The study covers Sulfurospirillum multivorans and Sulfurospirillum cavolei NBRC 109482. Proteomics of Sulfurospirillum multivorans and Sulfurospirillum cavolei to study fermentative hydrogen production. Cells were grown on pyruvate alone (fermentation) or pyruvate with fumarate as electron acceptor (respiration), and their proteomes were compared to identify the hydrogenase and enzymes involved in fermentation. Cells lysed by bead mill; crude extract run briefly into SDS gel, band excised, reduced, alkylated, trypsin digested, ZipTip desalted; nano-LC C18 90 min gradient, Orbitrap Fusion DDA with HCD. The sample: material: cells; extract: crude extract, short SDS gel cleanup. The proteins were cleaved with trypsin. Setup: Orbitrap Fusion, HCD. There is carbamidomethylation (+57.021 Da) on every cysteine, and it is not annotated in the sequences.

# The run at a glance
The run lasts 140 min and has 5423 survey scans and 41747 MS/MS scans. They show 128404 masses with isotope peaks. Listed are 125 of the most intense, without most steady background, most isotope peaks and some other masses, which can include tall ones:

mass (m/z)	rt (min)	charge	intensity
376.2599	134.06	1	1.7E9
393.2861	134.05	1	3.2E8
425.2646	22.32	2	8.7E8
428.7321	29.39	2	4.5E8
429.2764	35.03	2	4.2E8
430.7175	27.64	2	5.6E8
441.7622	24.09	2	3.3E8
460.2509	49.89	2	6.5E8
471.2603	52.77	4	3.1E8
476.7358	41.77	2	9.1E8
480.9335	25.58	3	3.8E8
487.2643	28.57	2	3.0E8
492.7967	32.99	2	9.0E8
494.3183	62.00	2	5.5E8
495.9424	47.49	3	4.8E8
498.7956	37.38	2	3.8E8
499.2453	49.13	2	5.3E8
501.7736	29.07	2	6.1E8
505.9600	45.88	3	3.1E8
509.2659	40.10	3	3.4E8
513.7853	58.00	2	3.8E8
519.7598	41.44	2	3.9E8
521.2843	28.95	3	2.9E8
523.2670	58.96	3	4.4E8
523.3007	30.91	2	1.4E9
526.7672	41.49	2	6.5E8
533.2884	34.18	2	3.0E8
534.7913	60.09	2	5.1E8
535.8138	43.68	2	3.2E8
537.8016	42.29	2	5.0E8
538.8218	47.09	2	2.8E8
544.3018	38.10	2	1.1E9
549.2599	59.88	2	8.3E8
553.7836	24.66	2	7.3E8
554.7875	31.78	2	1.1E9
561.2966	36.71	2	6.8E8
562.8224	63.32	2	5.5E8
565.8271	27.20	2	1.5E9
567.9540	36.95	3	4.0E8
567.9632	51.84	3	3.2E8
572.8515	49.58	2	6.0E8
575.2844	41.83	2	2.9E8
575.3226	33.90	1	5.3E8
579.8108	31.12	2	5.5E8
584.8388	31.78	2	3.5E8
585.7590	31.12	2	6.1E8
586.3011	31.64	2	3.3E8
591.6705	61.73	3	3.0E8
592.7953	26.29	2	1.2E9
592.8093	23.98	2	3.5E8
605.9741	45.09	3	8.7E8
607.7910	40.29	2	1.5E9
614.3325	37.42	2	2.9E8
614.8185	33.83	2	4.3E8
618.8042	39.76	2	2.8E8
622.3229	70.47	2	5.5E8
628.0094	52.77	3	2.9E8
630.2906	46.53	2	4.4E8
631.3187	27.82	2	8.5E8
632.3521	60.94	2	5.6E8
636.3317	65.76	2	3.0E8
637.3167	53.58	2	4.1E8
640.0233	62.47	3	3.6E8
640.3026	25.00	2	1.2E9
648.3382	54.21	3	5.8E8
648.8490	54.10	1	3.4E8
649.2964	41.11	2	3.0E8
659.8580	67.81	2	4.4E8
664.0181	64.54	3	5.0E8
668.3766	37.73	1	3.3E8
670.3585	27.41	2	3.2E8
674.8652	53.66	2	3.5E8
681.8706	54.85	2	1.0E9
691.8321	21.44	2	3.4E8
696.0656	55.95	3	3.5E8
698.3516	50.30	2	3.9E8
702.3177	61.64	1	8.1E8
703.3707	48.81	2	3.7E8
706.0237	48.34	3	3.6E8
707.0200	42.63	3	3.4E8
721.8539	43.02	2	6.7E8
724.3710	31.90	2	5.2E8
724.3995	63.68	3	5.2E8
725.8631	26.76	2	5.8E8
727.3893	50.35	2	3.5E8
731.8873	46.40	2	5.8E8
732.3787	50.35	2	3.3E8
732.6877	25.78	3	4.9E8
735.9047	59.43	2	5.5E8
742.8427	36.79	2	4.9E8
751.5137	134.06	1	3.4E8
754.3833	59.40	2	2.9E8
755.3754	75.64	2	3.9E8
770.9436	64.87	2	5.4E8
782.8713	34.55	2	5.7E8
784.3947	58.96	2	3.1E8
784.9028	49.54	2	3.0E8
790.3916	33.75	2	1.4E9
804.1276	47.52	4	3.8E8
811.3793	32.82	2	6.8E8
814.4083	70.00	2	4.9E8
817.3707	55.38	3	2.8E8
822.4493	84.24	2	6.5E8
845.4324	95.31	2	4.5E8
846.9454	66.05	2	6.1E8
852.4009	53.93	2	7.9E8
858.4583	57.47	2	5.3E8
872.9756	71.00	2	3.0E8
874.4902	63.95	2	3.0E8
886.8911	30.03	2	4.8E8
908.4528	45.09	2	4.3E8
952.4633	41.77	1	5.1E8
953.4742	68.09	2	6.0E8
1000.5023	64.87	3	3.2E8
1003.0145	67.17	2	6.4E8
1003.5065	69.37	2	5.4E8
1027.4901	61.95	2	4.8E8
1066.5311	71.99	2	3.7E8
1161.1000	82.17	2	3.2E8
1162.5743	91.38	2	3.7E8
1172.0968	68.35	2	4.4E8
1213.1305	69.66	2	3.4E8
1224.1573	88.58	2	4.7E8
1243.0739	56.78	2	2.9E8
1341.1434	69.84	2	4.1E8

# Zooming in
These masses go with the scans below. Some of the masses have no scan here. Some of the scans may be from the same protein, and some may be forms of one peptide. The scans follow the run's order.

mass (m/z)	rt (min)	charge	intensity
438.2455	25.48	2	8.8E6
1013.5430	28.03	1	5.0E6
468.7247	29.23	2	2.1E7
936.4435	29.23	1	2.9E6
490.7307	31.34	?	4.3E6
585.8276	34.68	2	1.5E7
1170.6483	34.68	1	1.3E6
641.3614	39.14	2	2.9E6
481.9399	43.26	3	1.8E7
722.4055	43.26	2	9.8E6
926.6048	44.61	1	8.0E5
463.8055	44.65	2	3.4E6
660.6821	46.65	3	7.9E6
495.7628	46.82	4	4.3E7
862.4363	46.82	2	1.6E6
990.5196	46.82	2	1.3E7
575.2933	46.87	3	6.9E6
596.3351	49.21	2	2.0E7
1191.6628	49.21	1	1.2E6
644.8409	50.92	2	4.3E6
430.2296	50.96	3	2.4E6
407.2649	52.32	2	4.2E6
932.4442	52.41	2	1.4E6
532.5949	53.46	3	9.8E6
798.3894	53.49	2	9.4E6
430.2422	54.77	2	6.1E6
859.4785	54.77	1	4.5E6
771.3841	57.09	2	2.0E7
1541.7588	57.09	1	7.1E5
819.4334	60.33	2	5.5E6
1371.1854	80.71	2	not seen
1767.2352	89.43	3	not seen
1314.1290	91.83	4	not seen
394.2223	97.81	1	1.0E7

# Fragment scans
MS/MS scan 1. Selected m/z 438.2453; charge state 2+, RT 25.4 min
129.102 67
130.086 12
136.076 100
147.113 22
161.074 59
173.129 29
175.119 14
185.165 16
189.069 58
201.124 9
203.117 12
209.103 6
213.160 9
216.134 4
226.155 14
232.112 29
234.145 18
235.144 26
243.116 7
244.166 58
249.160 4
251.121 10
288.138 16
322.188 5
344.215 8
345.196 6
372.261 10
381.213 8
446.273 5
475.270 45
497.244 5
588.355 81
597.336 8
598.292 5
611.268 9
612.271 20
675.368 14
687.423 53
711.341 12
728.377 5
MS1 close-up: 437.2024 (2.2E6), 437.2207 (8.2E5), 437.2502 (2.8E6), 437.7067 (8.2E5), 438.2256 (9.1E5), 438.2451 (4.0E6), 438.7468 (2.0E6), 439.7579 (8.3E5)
Fragment assignments: 147.113 is y1; 675.368 is y7; 201.124 is b2; 129.102 is y1-18; 130.086 is y1-17; 209.103 is y4-17^2; 173.129 is a2; 244.166 is a3
Top candidate: SIAGLSEAK - doubtful, 25%
Source protein: Peptidyl-prolyl cis-trans isomerase (SMUL_2042, A0AA86APA5), if the peptide is right

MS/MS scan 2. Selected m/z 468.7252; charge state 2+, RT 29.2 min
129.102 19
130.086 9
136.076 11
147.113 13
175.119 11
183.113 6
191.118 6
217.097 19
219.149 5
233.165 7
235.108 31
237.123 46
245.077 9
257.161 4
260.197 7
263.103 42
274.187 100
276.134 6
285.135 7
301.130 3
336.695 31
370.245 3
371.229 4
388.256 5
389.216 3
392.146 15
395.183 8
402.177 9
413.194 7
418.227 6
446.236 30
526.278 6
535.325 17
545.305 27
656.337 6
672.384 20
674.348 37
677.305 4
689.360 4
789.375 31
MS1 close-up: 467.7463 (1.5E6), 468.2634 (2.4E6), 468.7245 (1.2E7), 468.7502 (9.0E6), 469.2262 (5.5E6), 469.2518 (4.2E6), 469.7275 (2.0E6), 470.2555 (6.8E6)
Fragment assignments: 175.119 is y1; 274.187 is y2; 389.216 is y3; 446.236 is y4; 545.305 is y5; 674.348 is y6; 789.375 is y7; 263.103 is b2; 392.146 is b3; 257.161 is y2-17; 656.337 is y6-18; 235.108 is a2; 245.077 is internal-DE
Top candidate: FDEVGDVR - confident, 99%
Source protein: Phosphoribosylformylglycinamidine synthase subunit PurS (purS, A0AA86ALY3)

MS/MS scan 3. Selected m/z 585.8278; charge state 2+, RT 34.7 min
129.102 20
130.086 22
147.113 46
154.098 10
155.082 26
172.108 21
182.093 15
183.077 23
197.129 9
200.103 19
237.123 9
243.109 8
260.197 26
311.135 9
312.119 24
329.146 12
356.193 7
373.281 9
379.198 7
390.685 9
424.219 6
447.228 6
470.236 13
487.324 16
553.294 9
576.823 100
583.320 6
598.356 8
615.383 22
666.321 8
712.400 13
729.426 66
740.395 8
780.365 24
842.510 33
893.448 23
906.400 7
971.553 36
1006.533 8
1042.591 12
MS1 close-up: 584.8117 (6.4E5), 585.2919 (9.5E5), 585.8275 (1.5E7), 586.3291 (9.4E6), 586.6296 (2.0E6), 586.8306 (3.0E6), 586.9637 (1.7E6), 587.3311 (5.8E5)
Fragment assignments: 147.113 is y1; 260.197 is y2; 373.281 is y3; 487.324 is y4; 615.383 is y5; 729.426 is y6; 842.510 is y7; 971.553 is y8; 1042.591 is y9; 200.103 is b2; 329.146 is b3; 129.102 is y1-18; 130.086 is y1-17; 598.356 is y5-17; 712.400 is y6-17; 182.093 is b2-18; 183.077 is b2-17; 311.135 is b3-18; 312.119 is b3-17; 424.219 is b4-18; 666.321 is b6-18; 780.365 is b7-18; 893.448 is b8-18; 1006.533 is b9-18; 172.108 is a2; 576.823 is parent-18^2; 243.109 is internal-NQ; 356.193 is internal-LNQ; 470.236 is internal-LNQN
Top candidate: QAELNQNLIK - confident, 99%
Source protein: Peptidyl-prolyl cis-trans isomerase (SMUL_2042, A0AA86APA5)

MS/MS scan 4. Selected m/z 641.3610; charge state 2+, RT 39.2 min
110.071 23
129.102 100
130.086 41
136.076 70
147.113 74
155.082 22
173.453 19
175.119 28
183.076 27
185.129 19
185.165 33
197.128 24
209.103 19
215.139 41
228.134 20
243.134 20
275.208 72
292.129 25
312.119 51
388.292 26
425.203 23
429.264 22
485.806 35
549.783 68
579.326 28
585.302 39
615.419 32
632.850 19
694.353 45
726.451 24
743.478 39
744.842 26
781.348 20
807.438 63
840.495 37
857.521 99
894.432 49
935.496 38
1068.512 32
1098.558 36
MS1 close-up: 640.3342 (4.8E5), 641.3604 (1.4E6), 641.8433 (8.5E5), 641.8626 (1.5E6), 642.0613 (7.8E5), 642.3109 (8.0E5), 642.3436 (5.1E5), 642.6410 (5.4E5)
Fragment assignments: 147.113 is y1; 275.208 is y2; 388.292 is y3; 615.419 is y5; 743.478 is y6; 857.521 is y7; 429.264 is y7^2; 485.806 is y8^2; 183.076 is b2; 312.119 is b3; 425.203 is b4; 781.348 is b7; 894.432 is b8; 129.102 is y1-18; 130.086 is y1-17; 726.451 is y6-17; 840.495 is y7-17; 155.082 is a2; 632.850 is parent-17^2; 215.139 is internal-EL-28; 228.134 is internal-LN; 243.134 is internal-EL
Top candidate: [-17.0265]-QAELNQNLIKK - confident, 99%
Source protein: Peptidyl-prolyl cis-trans isomerase (SMUL_2042, A0AA86APA5)
Likely also present: LAYQIDKFER/2 at m/z 641.84, with 175.119 is y1; 185.129 is b2; 579.326 is y4; 694.353 is y5; 807.438 is y6; 935.496 is y7; 1098.558 is y8

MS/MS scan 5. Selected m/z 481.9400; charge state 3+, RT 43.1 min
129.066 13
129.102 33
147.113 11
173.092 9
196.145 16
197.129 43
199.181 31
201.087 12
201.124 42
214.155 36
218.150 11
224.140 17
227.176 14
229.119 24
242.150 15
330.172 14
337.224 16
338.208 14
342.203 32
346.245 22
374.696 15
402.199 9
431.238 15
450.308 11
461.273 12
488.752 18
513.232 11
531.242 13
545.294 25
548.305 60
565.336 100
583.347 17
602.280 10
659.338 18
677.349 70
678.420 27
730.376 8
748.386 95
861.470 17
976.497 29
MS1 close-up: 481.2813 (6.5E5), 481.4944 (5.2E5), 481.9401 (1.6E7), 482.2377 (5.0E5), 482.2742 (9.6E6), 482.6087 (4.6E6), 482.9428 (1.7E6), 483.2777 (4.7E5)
Fragment assignments: 147.113 is y1; 218.150 is y2; 346.245 is y3; 461.273 is y4; 548.305 is y5; 677.349 is y6; 748.386 is y7; 374.696 is y7^2; 861.470 is y8; 431.238 is y8^2; 976.497 is y9; 488.752 is y9^2; 545.294 is y10^2; 242.150 is b2; 583.347 is b5; 129.102 is y1-18; 201.124 is y2-17; 659.338 is y6-18; 330.172 is y6-18^2; 730.376 is y7-18; 224.140 is b2-18; 337.224 is b3-18; 338.208 is b3-17; 450.308 is b4-18; 565.336 is b5-18; 678.420 is b6-18; 214.155 is a2; 173.092 is internal-AE-28; 199.181 is internal-II-28; 201.087 is internal-AE; 227.176 is internal-II; 229.119 is internal-LD; 342.203 is internal-ILD; 402.199 is internal-SDKA
Top candidate: QIILDIAESDKAK - confident, 99%
Source protein: Phosphoribosylformylglycinamidine synthase subunit PurS (purS, A0AA86ALY3)

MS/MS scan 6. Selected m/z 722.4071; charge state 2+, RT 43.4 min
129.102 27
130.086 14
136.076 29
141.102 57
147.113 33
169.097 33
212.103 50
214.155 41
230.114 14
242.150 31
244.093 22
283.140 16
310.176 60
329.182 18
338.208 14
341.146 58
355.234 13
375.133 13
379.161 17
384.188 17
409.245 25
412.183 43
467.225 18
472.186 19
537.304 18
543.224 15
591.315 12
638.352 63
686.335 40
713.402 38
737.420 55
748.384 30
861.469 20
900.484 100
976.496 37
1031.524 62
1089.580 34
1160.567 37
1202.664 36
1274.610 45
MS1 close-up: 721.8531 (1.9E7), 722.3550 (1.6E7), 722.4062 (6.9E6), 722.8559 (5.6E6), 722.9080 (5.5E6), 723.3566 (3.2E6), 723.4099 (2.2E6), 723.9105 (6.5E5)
The same neutral mass as scan 5, at another charge and at about the same time. The peaks in common include that scan's b2, y1, y7, y8 and y9.
Fragment assignments: 147.113 is y1; 748.384 is y7; 861.469 is y8; 976.496 is y9; 1089.580 is y10; 1202.664 is y11; 242.150 is b2; 355.234 is b3; 129.102 is y1-18; 130.086 is y1-17; 338.208 is b3-17; 214.155 is a2; 713.402 is parent-18^2
Top candidate: QIILDIAESDKAK - confident, 99%
Source protein: Phosphoribosylformylglycinamidine synthase subunit PurS (purS, A0AA86ALY3)
Likely also present: APNEMYVTQVYK/2 at m/z 721.85, with 169.097 is b2; 283.140 is b3; 310.176 is y2; 409.245 is y3; 412.183 is b4; 537.304 is y4; 543.224 is b5; 638.352 is y5; 737.420 is y6; 900.484 is y7; 1031.524 is y8; 1160.567 is y9; 1274.610 is y10

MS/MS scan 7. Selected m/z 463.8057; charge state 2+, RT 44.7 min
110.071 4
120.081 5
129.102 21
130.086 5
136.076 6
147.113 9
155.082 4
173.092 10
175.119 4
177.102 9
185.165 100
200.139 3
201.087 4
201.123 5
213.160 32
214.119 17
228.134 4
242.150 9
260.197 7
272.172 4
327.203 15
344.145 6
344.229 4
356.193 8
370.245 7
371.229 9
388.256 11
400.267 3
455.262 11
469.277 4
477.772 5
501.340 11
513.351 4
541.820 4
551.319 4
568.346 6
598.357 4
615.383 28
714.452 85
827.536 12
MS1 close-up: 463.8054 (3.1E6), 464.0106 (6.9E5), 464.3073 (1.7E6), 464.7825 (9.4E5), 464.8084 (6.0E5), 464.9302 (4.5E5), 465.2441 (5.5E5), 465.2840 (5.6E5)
Fragment assignments: 147.113 is y1; 260.197 is y2; 388.256 is y3; 501.340 is y4; 615.383 is y5; 714.452 is y6; 827.536 is y7; 213.160 is b2; 129.102 is y1-18; 130.086 is y1-17; 370.245 is y3-18; 371.229 is y3-17; 598.357 is y5-17; 185.165 is a2; 200.139 is internal-NI-28; 214.119 is internal-VN; 228.134 is internal-NI; 242.150 is internal-IQ; 327.203 is internal-IVN; 356.193 is internal-NIQ; 455.262 is internal-VNIQ; 469.277 is internal-NIQL
Top candidate: VIVNIQLK - confident, 99%
Source protein: Phosphoribosylformylglycinamidine synthase subunit PurS (purS, A0AA86ALY3)

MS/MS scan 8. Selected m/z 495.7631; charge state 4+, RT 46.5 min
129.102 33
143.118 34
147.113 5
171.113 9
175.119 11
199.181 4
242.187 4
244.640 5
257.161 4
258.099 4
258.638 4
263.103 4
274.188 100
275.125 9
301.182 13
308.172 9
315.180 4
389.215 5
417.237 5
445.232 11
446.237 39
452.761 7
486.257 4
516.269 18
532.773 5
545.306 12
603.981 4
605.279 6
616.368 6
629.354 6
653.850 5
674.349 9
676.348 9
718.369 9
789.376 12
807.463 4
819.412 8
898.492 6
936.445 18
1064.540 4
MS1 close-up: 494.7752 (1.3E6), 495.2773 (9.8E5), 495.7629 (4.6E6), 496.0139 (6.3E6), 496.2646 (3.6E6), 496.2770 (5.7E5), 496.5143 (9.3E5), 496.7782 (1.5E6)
Against scan 2, the neutral mass is about 1043.59 Da heavier. Recurring here: that scan's y1, y2, y3, y4, y5, y6 and y7.
Fragment assignments: 175.119 is y1; 274.188 is y2; 389.215 is y3; 446.237 is y4; 545.306 is y5; 674.349 is y6; 789.376 is y7; 936.445 is y8; 1064.540 is y9; 532.773 is y9^2; 676.348 is y12^2; 603.981 is y16^3; 171.113 is b2; 308.172 is b3; 445.232 is b4; 516.269 is b5; 258.638 is b5^2; 629.354 is b6; 315.180 is b6^2; 653.850 is b12^2; 718.369 is b13^2; 257.161 is y2-17; 898.492 is b9-18; 143.118 is a2; 417.237 is a4; 242.187 is internal-LK; 263.103 is internal-FD; 275.125 is internal-HH
Top candidate: AVHHALSSLKFDEVGDVR - confident, 99%
Source protein: Phosphoribosylformylglycinamidine synthase subunit PurS (purS, A0AA86ALY3)

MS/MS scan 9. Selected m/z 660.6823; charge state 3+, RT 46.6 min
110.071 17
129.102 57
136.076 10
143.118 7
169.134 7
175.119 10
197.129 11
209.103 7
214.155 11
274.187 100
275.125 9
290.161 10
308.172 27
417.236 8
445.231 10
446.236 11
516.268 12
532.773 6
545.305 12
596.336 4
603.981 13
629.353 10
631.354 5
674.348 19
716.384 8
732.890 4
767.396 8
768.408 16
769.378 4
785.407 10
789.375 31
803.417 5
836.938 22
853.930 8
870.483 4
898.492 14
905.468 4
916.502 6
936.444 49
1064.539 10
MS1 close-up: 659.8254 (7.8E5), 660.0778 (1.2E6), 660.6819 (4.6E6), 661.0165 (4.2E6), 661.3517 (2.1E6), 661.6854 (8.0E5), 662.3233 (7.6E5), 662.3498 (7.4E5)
Same neutral mass as scan 8, at another charge and at about the same time. Shared peaks include scan 8's y4, y5, y6, y7, y8, y9, y9^2 and y16^3.
Fragment assignments: 175.119 is y1; 274.187 is y2; 446.236 is y4; 545.305 is y5; 674.348 is y6; 789.375 is y7; 936.444 is y8; 1064.539 is y9; 532.773 is y9^2; 732.890 is y13^2; 768.408 is y14^2; 836.938 is y15^2; 905.468 is y16^2; 603.981 is y16^3; 308.172 is b3; 445.231 is b4; 516.268 is b5; 629.353 is b6; 716.384 is b7; 803.417 is b8; 916.502 is b9; 596.336 is b11^2; 853.930 is b16^2; 290.161 is b3-18; 785.407 is b8-18; 898.492 is b9-18; 143.118 is a2; 417.236 is a4; 209.103 is internal-HA; 275.125 is internal-HH; 110.071 is immonium H
Top candidate: AVHHALSSLKFDEVGDVR - confident, 99%
Source protein: Phosphoribosylformylglycinamidine synthase subunit PurS (purS, A0AA86ALY3)

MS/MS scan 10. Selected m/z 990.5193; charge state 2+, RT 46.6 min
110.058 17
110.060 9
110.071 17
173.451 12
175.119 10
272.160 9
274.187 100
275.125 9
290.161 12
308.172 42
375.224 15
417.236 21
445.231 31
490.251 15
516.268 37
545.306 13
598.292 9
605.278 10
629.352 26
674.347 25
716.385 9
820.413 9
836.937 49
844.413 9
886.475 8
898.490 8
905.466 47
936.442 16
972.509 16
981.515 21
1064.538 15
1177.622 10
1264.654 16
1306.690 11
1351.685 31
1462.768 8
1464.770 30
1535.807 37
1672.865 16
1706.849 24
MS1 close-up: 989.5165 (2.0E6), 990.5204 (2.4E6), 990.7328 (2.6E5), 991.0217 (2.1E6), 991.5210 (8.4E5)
Same neutral mass as scan 8, in a different charge state and at about the same time. Recurring here: scan 8's b5, b6, y1, y2, y5, y6, y8 and y9.
Fragment assignments: 175.119 is y1; 274.187 is y2; 545.306 is y5; 674.347 is y6; 936.442 is y8; 1064.538 is y9; 1177.622 is y10; 1264.654 is y11; 1351.685 is y12; 1464.770 is y13; 1535.807 is y14; 1672.865 is y15; 836.937 is y15^2; 905.466 is y16^2; 308.172 is b3; 445.231 is b4; 516.268 is b5; 629.352 is b6; 716.385 is b7; 1306.690 is b12; 1706.849 is b16; 290.161 is b3-18; 898.490 is b9-18; 417.236 is a4; 981.515 is parent-18^2; 272.160 is internal-ALS; 275.125 is internal-HH; 110.071 is immonium H
Top candidate: AVHHALSSLKFDEVGDVR - confident, 99%
Source protein: Phosphoribosylformylglycinamidine synthase subunit PurS (purS, A0AA86ALY3)

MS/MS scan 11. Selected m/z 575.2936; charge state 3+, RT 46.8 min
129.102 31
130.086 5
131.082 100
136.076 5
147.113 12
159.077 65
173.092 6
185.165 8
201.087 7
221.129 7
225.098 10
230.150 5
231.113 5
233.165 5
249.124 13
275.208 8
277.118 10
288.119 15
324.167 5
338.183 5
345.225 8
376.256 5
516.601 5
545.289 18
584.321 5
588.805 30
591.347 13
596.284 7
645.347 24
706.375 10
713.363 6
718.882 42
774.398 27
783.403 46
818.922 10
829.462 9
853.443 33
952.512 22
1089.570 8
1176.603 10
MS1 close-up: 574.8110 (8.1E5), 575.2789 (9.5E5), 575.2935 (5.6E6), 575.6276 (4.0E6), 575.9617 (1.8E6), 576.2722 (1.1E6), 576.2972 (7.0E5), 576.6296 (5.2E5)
Fragment assignments: 147.113 is y1; 275.208 is y2; 376.256 is y3; 591.347 is y5; 706.375 is y6; 853.443 is y7; 952.512 is y8; 1089.570 is y9; 545.289 is y9^2; 1176.603 is y10; 588.805 is y10^2; 645.347 is y11^2; 718.882 is y12^2; 783.403 is y13^2; 818.922 is y14^2; 159.077 is b2; 288.119 is b3; 129.102 is y1-18; 130.086 is y1-17; 230.150 is y4-18^2; 774.398 is y13-18^2; 131.082 is a2; 173.092 is internal-AE-28; 201.087 is internal-AE; 225.098 is internal-SH; 249.124 is internal-EF-28; 277.118 is internal-EF; 324.167 is internal-SHV; 338.183 is internal-LSH
Top candidate: SAEFLSHVFDNTTKK - confident, 99%
Source protein: Peptidyl-prolyl cis-trans isomerase (SMUL_2042, A0AA86APA5)

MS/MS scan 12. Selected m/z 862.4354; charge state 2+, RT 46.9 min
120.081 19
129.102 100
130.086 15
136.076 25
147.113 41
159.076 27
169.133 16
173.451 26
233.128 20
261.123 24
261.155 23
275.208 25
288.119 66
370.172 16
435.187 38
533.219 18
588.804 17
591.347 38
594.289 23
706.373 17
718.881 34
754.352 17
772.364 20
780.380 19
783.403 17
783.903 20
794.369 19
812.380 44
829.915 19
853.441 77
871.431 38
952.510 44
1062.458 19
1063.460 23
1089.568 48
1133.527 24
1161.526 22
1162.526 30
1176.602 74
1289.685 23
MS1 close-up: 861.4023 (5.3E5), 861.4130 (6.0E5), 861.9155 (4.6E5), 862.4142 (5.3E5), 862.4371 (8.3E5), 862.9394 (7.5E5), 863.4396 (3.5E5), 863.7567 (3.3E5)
Same neutral mass as scan 11, in a different charge state and at about the same time. Recurring here: that scan's y6, y7, y8, y9, y10, y10^2, y12^2 and y13^2.
Fragment assignments: 147.113 is y1; 275.208 is y2; 591.347 is y5; 706.373 is y6; 853.441 is y7; 952.510 is y8; 1089.568 is y9; 1176.602 is y10; 588.804 is y10^2; 1289.685 is y11; 718.881 is y12^2; 783.403 is y13^2; 159.076 is b2; 288.119 is b3; 435.187 is b4; 772.364 is b7; 871.431 is b8; 1133.527 is b10; 129.102 is y1-18; 130.086 is y1-17; 754.352 is b7-18; 780.380 is b14-18^2; 120.081 is immonium F; 783.903 is y13^2 isotope
Top candidate: SAEFLSHVFDNTTKK - confident, 99%
Source protein: Peptidyl-prolyl cis-trans isomerase (SMUL_2042, A0AA86APA5)

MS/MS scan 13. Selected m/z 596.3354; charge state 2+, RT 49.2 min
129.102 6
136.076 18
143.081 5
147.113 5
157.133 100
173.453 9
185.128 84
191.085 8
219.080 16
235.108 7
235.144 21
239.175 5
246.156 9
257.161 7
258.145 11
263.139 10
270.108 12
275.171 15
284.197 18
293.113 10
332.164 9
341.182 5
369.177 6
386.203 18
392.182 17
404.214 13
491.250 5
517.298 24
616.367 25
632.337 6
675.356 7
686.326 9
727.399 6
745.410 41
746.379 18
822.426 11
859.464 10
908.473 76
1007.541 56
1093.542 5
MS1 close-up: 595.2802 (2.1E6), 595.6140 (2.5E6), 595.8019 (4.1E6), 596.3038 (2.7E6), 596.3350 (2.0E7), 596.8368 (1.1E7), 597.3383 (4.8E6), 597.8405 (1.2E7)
Fragment assignments: 147.113 is y1; 275.171 is y2; 404.214 is y3; 517.298 is y4; 616.367 is y5; 745.410 is y6; 908.473 is y7; 1007.541 is y8; 185.128 is b2; 284.197 is b3; 129.102 is y1-18; 257.161 is y2-18; 258.145 is y2-17; 386.203 is y3-18; 727.399 is y6-18; 157.133 is a2; 235.144 is internal-VY-28; 263.139 is internal-VY; 293.113 is internal-YE; 392.182 is internal-VYE; 491.250 is internal-VYEV; 136.076 is immonium Y
Top candidate: AIVYEVLEQK - confident, 99%
Source protein: Peptidyl-prolyl cis-trans isomerase (SMUL_2042, A0AA86APA5)

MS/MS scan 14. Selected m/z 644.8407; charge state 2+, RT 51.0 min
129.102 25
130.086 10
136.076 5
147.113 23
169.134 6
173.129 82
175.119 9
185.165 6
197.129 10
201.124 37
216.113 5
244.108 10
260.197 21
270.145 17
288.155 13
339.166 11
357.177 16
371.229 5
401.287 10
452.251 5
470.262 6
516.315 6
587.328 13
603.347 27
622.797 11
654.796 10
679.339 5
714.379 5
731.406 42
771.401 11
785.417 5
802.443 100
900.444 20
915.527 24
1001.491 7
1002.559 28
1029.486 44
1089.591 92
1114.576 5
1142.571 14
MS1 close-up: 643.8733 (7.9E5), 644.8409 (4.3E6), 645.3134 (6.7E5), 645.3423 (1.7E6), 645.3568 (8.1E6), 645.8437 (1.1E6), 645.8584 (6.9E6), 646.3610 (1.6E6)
Fragment assignments: 147.113 is y1; 260.197 is y2; 587.328 is y10^2; 771.401 is b7; 900.444 is b8; 1029.486 is b9; 1142.571 is b10; 129.102 is y1-18; 130.086 is y1-17; 371.229 is y3-18; 1001.491 is a9; 1114.576 is a10
Top candidate: DASRDLLEELK - confident, 99%
Source protein: Peptidyl-prolyl cis-trans isomerase (SMUL_2042, A0AA86APA5)
Likely also present: SISSLAQSDILR/2 at m/z 645.36, with 175.119 is y1; 201.124 is b2; 288.155 is b3; 401.287 is y3; 516.315 is y4; 603.347 is y5; 731.406 is y6; 802.443 is y7; 915.527 is y8; 1002.559 is y9; 1089.591 is y10

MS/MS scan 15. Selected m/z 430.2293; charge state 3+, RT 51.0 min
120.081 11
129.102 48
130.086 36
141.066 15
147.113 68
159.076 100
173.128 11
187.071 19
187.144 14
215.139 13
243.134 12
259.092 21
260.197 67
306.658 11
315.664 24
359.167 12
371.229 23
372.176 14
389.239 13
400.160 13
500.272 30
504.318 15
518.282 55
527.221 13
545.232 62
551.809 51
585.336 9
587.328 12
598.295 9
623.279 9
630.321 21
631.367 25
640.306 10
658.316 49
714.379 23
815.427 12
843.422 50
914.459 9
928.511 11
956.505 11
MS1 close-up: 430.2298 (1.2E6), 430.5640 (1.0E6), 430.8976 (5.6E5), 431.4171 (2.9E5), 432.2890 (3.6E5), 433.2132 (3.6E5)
The same neutral mass as scan 14, in a different charge state and at about the same time. The peaks in common include scan 14's y1, y2 and y10^2.
Fragment assignments: 147.113 is y1; 260.197 is y2; 389.239 is y3; 518.282 is y4; 631.367 is y5; 551.809 is y9^2; 587.328 is y10^2; 187.071 is b2; 545.232 is b5; 658.316 is b6; 129.102 is y1-18; 130.086 is y1-17; 371.229 is y3-18; 500.272 is y4-18; 527.221 is b5-18; 640.306 is b6-18; 159.076 is a2; 630.321 is a6; 215.139 is internal-LE-28; 243.134 is internal-LE; 259.092 is internal-EE; 359.167 is internal-SRD; 372.176 is internal-LEE
Top candidate: DASRDLLEELK - confident, 99%
Source protein: Peptidyl-prolyl cis-trans isomerase (SMUL_2042, A0AA86APA5)

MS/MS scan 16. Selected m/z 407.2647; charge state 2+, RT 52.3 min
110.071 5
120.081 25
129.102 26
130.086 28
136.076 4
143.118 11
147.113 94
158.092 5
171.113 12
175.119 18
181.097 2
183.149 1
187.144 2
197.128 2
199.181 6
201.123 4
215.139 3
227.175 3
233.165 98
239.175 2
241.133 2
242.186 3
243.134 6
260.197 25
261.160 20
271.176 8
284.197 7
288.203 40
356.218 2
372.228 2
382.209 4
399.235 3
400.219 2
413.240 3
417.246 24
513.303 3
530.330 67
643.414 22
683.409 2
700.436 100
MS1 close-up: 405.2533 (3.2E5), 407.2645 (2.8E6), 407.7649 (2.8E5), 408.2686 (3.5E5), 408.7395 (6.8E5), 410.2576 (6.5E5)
Fragment assignments: 175.119 is y1; 288.203 is y2; 417.246 is y3; 530.330 is y4; 643.414 is y5; 700.436 is y6; 171.113 is b2; 284.197 is b3; 158.092 is y1-17; 271.176 is y2-17; 399.235 is y3-18; 400.219 is y3-17; 513.303 is y4-17; 683.409 is y6-17; 143.118 is a2; 199.181 is internal-IL-28; 215.139 is internal-LE-28; 227.175 is internal-IL; 243.134 is internal-LE; 356.218 is internal-ILE; 413.240 is internal-GILE
Top candidate: LGILELR - confident, 99%
Source protein: Amidoligase (SMUL_1003, A0AA86AKS4)

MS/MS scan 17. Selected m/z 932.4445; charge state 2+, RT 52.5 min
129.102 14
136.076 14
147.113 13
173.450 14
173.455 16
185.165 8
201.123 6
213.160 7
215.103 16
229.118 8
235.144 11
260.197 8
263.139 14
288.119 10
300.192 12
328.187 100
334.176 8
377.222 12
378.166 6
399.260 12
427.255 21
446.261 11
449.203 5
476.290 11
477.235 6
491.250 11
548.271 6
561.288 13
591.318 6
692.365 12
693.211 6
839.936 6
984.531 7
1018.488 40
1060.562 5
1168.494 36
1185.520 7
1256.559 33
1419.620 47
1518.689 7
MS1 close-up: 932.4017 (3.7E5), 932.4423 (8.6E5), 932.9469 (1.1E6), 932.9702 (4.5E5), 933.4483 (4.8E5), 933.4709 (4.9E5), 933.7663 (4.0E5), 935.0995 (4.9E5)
Fragment assignments: none
Top candidate: unassigned

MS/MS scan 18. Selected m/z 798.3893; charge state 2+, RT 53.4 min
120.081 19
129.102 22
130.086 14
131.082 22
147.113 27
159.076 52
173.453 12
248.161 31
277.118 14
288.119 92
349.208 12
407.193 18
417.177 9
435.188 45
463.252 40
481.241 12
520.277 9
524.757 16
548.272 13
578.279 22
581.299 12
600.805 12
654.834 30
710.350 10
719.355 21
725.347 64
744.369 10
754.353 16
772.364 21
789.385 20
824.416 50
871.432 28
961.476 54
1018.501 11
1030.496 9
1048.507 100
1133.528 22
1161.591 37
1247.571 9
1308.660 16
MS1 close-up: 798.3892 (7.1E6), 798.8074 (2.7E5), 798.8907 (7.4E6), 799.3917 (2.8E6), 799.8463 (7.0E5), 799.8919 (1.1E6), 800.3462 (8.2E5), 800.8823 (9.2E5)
Against scan 12, the neutral mass is about 128.09 Da lighter. Shared peaks include scan 12's b2, b3, b4, b7, b8, b10 and y1. Shifted by that mass: that scan's y5 to 463.252 (y4 here), y6 to 578.279 (y5 here), y7 to 725.347 (y6 here), y8 to 824.416 (y7 here), y9 to 961.476 (y8 here).
Fragment assignments: 147.113 is y1; 248.161 is y2; 349.208 is y3; 463.252 is y4; 578.279 is y5; 725.347 is y6; 824.416 is y7; 961.476 is y8; 481.241 is y8^2; 1048.507 is y9; 524.757 is y9^2; 1161.591 is y10; 581.299 is y10^2; 1308.660 is y11; 654.834 is y11^2; 719.355 is y12^2; 159.076 is b2; 288.119 is b3; 435.188 is b4; 548.272 is b5; 772.364 is b7; 871.432 is b8; 1018.501 is b9; 1133.528 is b10; 1247.571 is b11; 129.102 is y1-18; 130.086 is y1-17; 1030.496 is y9-18; 710.350 is y12-18^2; 417.177 is b4-18; 754.353 is b7-18; 131.082 is a2; 407.193 is a4; 520.277 is a5; 744.369 is a7; 789.385 is parent-18^2; 277.118 is internal-EF; 120.081 is immonium F
Top candidate: SAEFLSHVFDNTTK - confident, 99%
Source protein: Peptidyl-prolyl cis-trans isomerase (SMUL_2042, A0AA86APA5)

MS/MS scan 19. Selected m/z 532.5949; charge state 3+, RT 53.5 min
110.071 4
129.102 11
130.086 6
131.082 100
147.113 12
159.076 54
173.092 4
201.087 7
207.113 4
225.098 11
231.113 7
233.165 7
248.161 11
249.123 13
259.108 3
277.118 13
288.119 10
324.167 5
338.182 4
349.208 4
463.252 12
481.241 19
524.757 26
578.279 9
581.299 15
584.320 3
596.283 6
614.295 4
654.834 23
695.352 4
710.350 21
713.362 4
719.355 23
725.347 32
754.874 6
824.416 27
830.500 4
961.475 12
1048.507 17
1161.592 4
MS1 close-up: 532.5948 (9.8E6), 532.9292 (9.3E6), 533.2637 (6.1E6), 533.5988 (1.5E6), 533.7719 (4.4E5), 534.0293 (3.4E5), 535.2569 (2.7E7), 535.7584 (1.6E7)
Same neutral mass as scan 18, at another charge and at about the same time. Shared peaks include that scan's y8, y8^2, y9, y9^2, y10, y10^2, y11^2 and y12^2.
Fragment assignments: 147.113 is y1; 248.161 is y2; 349.208 is y3; 463.252 is y4; 578.279 is y5; 725.347 is y6; 824.416 is y7; 961.475 is y8; 481.241 is y8^2; 1048.507 is y9; 524.757 is y9^2; 1161.592 is y10; 581.299 is y10^2; 654.834 is y11^2; 719.355 is y12^2; 754.874 is y13^2; 159.076 is b2; 288.119 is b3; 129.102 is y1-18; 130.086 is y1-17; 710.350 is y12-18^2; 131.082 is a2; 173.092 is internal-AE-28; 201.087 is internal-AE; 225.098 is internal-SH; 249.123 is internal-EF-28; 259.108 is internal-EF-18; 277.118 is internal-EF; 324.167 is internal-SHV; 338.182 is internal-LSH; 110.071 is immonium H
Top candidate: SAEFLSHVFDNTTK - confident, 99%
Source protein: Peptidyl-prolyl cis-trans isomerase (SMUL_2042, A0AA86APA5)

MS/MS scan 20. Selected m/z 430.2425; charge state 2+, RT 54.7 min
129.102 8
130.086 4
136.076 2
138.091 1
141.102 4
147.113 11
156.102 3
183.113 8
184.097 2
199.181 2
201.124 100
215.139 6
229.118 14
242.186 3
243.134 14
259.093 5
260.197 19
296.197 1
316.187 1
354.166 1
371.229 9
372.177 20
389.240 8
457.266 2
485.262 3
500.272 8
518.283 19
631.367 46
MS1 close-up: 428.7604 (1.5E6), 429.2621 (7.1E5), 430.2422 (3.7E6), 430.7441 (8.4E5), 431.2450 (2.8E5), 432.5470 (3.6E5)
Against scan 15, this peptide measures about 429.20 Da lighter. The peaks in common include scan 15's y1, y2, y3, y4 and y5. Moved by the same mass: that scan's b6 to 229.118 (b2 here).
Fragment assignments: 147.113 is y1; 260.197 is y2; 389.240 is y3; 518.283 is y4; 631.367 is y5; 316.187 is y5^2; 229.118 is b2; 129.102 is y1-18; 130.086 is y1-17; 242.186 is y2-18; 371.229 is y3-18; 500.272 is y4-18; 201.124 is a2; 215.139 is internal-LE-28; 243.134 is internal-LE; 259.093 is internal-EE; 354.166 is internal-LEE-18; 372.177 is internal-LEE; 485.262 is internal-LLEE
Top candidate: DLLEELK - confident, 98%
Source protein: Peptidyl-prolyl cis-trans isomerase (SMUL_2042, A0AA86APA5)

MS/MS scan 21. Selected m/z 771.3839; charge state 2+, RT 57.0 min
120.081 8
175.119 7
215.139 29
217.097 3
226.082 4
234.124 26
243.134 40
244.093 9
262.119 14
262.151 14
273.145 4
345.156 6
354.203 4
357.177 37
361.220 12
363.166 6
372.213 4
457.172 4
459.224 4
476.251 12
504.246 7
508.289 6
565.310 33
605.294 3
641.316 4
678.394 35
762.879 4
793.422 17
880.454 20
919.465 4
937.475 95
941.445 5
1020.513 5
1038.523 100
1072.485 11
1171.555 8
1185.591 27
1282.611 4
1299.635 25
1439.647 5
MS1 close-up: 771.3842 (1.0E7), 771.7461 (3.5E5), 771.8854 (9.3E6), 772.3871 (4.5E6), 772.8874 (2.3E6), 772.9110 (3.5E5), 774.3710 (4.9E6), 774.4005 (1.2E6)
Fragment assignments: 175.119 is y1; 262.151 is y2; 361.220 is y3; 508.289 is y4; 565.310 is y5; 678.394 is y6; 793.422 is y7; 880.454 is y8; 937.475 is y9; 1038.523 is y10; 1185.591 is y11; 1299.635 is y12; 243.134 is b2; 357.177 is b3; 504.246 is b4; 605.294 is b5; 919.465 is y9-18; 1020.513 is y10-18; 1282.611 is y12-17; 641.316 is y12-18^2; 215.139 is a2; 476.251 is a4; 762.879 is parent-17^2; 226.082 is internal-EN-18; 234.124 is internal-NF-28; 244.093 is internal-EN; 262.119 is internal-NF; 345.156 is internal-NFT-18; 363.166 is internal-NFT; 120.081 is immonium F
Top candidate: LENFTGSDIGFVSR - confident, 99%
Source protein: Peptidyl-prolyl cis-trans isomerase (SMUL_2042, A0AA86APA5)

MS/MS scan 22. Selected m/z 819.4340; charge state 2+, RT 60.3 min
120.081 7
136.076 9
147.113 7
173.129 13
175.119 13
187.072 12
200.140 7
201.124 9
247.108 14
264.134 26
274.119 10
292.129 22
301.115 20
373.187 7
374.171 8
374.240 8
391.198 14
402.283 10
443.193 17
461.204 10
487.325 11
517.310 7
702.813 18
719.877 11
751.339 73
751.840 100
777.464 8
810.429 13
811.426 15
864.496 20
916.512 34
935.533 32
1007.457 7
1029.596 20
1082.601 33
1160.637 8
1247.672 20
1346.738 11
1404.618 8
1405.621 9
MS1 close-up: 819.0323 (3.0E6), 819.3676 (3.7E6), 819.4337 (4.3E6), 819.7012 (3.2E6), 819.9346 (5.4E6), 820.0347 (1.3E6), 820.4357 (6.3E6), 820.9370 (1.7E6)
Fragment assignments: 147.113 is y1; 374.240 is y3; 487.325 is y4; 916.512 is y8; 1029.596 is y9; 1160.637 is y10; 1247.672 is y11; 1346.738 is y12; 292.129 is b2; 391.198 is b3; 274.119 is b2-18; 373.187 is b3-18; 374.171 is b3-17; 461.204 is b4-17; 264.134 is a2; 810.429 is parent-18^2; 136.076 is immonium Y
Top candidate: QYVSMISENVLQVK - confident, 99%
Source protein: Peptidyl-prolyl cis-trans isomerase (SMUL_2042, A0AA86APA5)
Likely also present: SLNNQFASFIDKVR/2 at m/z 819.93, with 175.119 is y1; 201.124 is b2; 402.283 is y3; 517.310 is y4; 777.464 is y6; 864.496 is y7; 935.533 is y8; 1082.601 is y9

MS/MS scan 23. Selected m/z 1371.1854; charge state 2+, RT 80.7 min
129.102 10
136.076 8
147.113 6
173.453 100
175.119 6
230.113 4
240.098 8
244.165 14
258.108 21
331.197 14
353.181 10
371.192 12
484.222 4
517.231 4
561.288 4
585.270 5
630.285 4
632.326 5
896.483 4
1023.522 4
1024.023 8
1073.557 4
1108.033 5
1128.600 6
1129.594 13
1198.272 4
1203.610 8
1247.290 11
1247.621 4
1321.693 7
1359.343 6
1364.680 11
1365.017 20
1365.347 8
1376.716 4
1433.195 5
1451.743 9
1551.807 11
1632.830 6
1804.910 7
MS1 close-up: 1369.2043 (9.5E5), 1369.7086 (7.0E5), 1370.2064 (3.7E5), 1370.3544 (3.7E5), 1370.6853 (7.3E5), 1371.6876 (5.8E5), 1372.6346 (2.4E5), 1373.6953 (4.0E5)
Fragment assignments: none
Top candidate: not identified

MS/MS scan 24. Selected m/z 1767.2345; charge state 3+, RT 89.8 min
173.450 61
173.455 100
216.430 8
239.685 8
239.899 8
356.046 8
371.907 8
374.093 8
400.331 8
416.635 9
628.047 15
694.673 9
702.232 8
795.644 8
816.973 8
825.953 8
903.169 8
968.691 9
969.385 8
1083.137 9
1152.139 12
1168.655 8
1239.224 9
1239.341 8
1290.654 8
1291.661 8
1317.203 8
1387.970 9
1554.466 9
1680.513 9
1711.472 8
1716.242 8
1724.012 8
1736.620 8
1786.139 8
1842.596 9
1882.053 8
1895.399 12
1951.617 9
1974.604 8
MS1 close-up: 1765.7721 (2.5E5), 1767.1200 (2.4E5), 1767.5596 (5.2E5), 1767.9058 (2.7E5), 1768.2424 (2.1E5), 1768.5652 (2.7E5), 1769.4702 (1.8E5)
Fragment assignments: none
Top candidate: not identified

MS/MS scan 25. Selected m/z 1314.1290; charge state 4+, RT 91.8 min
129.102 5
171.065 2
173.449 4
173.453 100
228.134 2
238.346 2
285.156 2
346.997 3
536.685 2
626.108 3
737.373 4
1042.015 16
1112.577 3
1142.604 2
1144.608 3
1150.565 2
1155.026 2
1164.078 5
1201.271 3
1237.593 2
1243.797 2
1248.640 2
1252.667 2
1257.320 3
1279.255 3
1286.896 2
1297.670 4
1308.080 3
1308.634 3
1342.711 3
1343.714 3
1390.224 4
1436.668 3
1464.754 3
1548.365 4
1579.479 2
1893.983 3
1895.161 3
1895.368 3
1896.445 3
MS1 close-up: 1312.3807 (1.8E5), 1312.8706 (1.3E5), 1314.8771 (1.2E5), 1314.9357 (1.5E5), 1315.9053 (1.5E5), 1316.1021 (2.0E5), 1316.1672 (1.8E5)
Fragment assignments: none
Top candidate: no reliable match

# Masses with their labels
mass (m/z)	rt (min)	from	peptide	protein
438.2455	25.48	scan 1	SIAGLSEAK (only a guess)	Peptidyl-prolyl cis-trans isomerase (A0AA86APA5), if the peptide is right
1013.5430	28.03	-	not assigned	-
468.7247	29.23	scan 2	FDEVGDVR	purS
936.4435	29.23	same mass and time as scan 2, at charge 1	FDEVGDVR	purS
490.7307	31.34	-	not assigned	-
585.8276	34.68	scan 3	QAELNQNLIK	Peptidyl-prolyl cis-trans isomerase (A0AA86APA5)
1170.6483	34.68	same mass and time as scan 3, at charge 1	QAELNQNLIK	Peptidyl-prolyl cis-trans isomerase (A0AA86APA5)
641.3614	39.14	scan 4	[-17.0265]-QAELNQNLIKK	Peptidyl-prolyl cis-trans isomerase (A0AA86APA5)
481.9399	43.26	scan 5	QIILDIAESDKAK	purS
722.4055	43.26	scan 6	QIILDIAESDKAK	purS
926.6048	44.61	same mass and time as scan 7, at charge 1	VIVNIQLK	purS
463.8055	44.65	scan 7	VIVNIQLK	purS
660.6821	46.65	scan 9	AVHHALSSLKFDEVGDVR	purS
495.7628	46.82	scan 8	AVHHALSSLKFDEVGDVR	purS
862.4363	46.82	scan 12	SAEFLSHVFDNTTKK	Peptidyl-prolyl cis-trans isomerase (A0AA86APA5)
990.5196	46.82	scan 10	AVHHALSSLKFDEVGDVR	purS
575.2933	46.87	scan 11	SAEFLSHVFDNTTKK	Peptidyl-prolyl cis-trans isomerase (A0AA86APA5)
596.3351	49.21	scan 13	AIVYEVLEQK	Peptidyl-prolyl cis-trans isomerase (A0AA86APA5)
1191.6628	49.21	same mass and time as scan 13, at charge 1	AIVYEVLEQK	Peptidyl-prolyl cis-trans isomerase (A0AA86APA5)
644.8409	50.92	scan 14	DASRDLLEELK	Peptidyl-prolyl cis-trans isomerase (A0AA86APA5)
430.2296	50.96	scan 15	DASRDLLEELK	Peptidyl-prolyl cis-trans isomerase (A0AA86APA5)
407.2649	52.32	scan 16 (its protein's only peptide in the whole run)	LGILELR	Amidoligase (A0AA86AKS4) (rests on one peptide)
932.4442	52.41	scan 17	not assigned	-
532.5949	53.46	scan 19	SAEFLSHVFDNTTK	Peptidyl-prolyl cis-trans isomerase (A0AA86APA5)
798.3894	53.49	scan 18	SAEFLSHVFDNTTK	Peptidyl-prolyl cis-trans isomerase (A0AA86APA5)
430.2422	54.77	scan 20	DLLEELK	Peptidyl-prolyl cis-trans isomerase (A0AA86APA5)
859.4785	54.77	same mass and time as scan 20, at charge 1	DLLEELK	Peptidyl-prolyl cis-trans isomerase (A0AA86APA5)
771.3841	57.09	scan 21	LENFTGSDIGFVSR	Peptidyl-prolyl cis-trans isomerase (A0AA86APA5)
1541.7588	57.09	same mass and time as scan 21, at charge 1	LENFTGSDIGFVSR	Peptidyl-prolyl cis-trans isomerase (A0AA86APA5)
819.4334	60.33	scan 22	QYVSMISENVLQVK	Peptidyl-prolyl cis-trans isomerase (A0AA86APA5)
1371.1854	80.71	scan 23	not assigned	-
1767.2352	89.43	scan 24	not assigned	-
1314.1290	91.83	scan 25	not assigned	-
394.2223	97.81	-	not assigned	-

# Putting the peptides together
- Scans 2, 5, 6, 7, 8, 9 and 10: 4 peptides of Phosphoribosylformylglycinamidine synthase subunit PurS (purS, A0AA86ALY3). These scans cover residues 3-10, 20-37 and 41-53 of its 81 residues.
- Scans 3, 4, 11, 12, 13, 14, 15, 18, 19, 20, 21 and 22: 9 peptides of Peptidyl-prolyl cis-trans isomerase (SMUL_2042, A0AA86APA5). These scans cover residues 354-364, 376-389, 403-417, 426-435 and 444-468 of its 482 residues. Scan 1 may belong here too.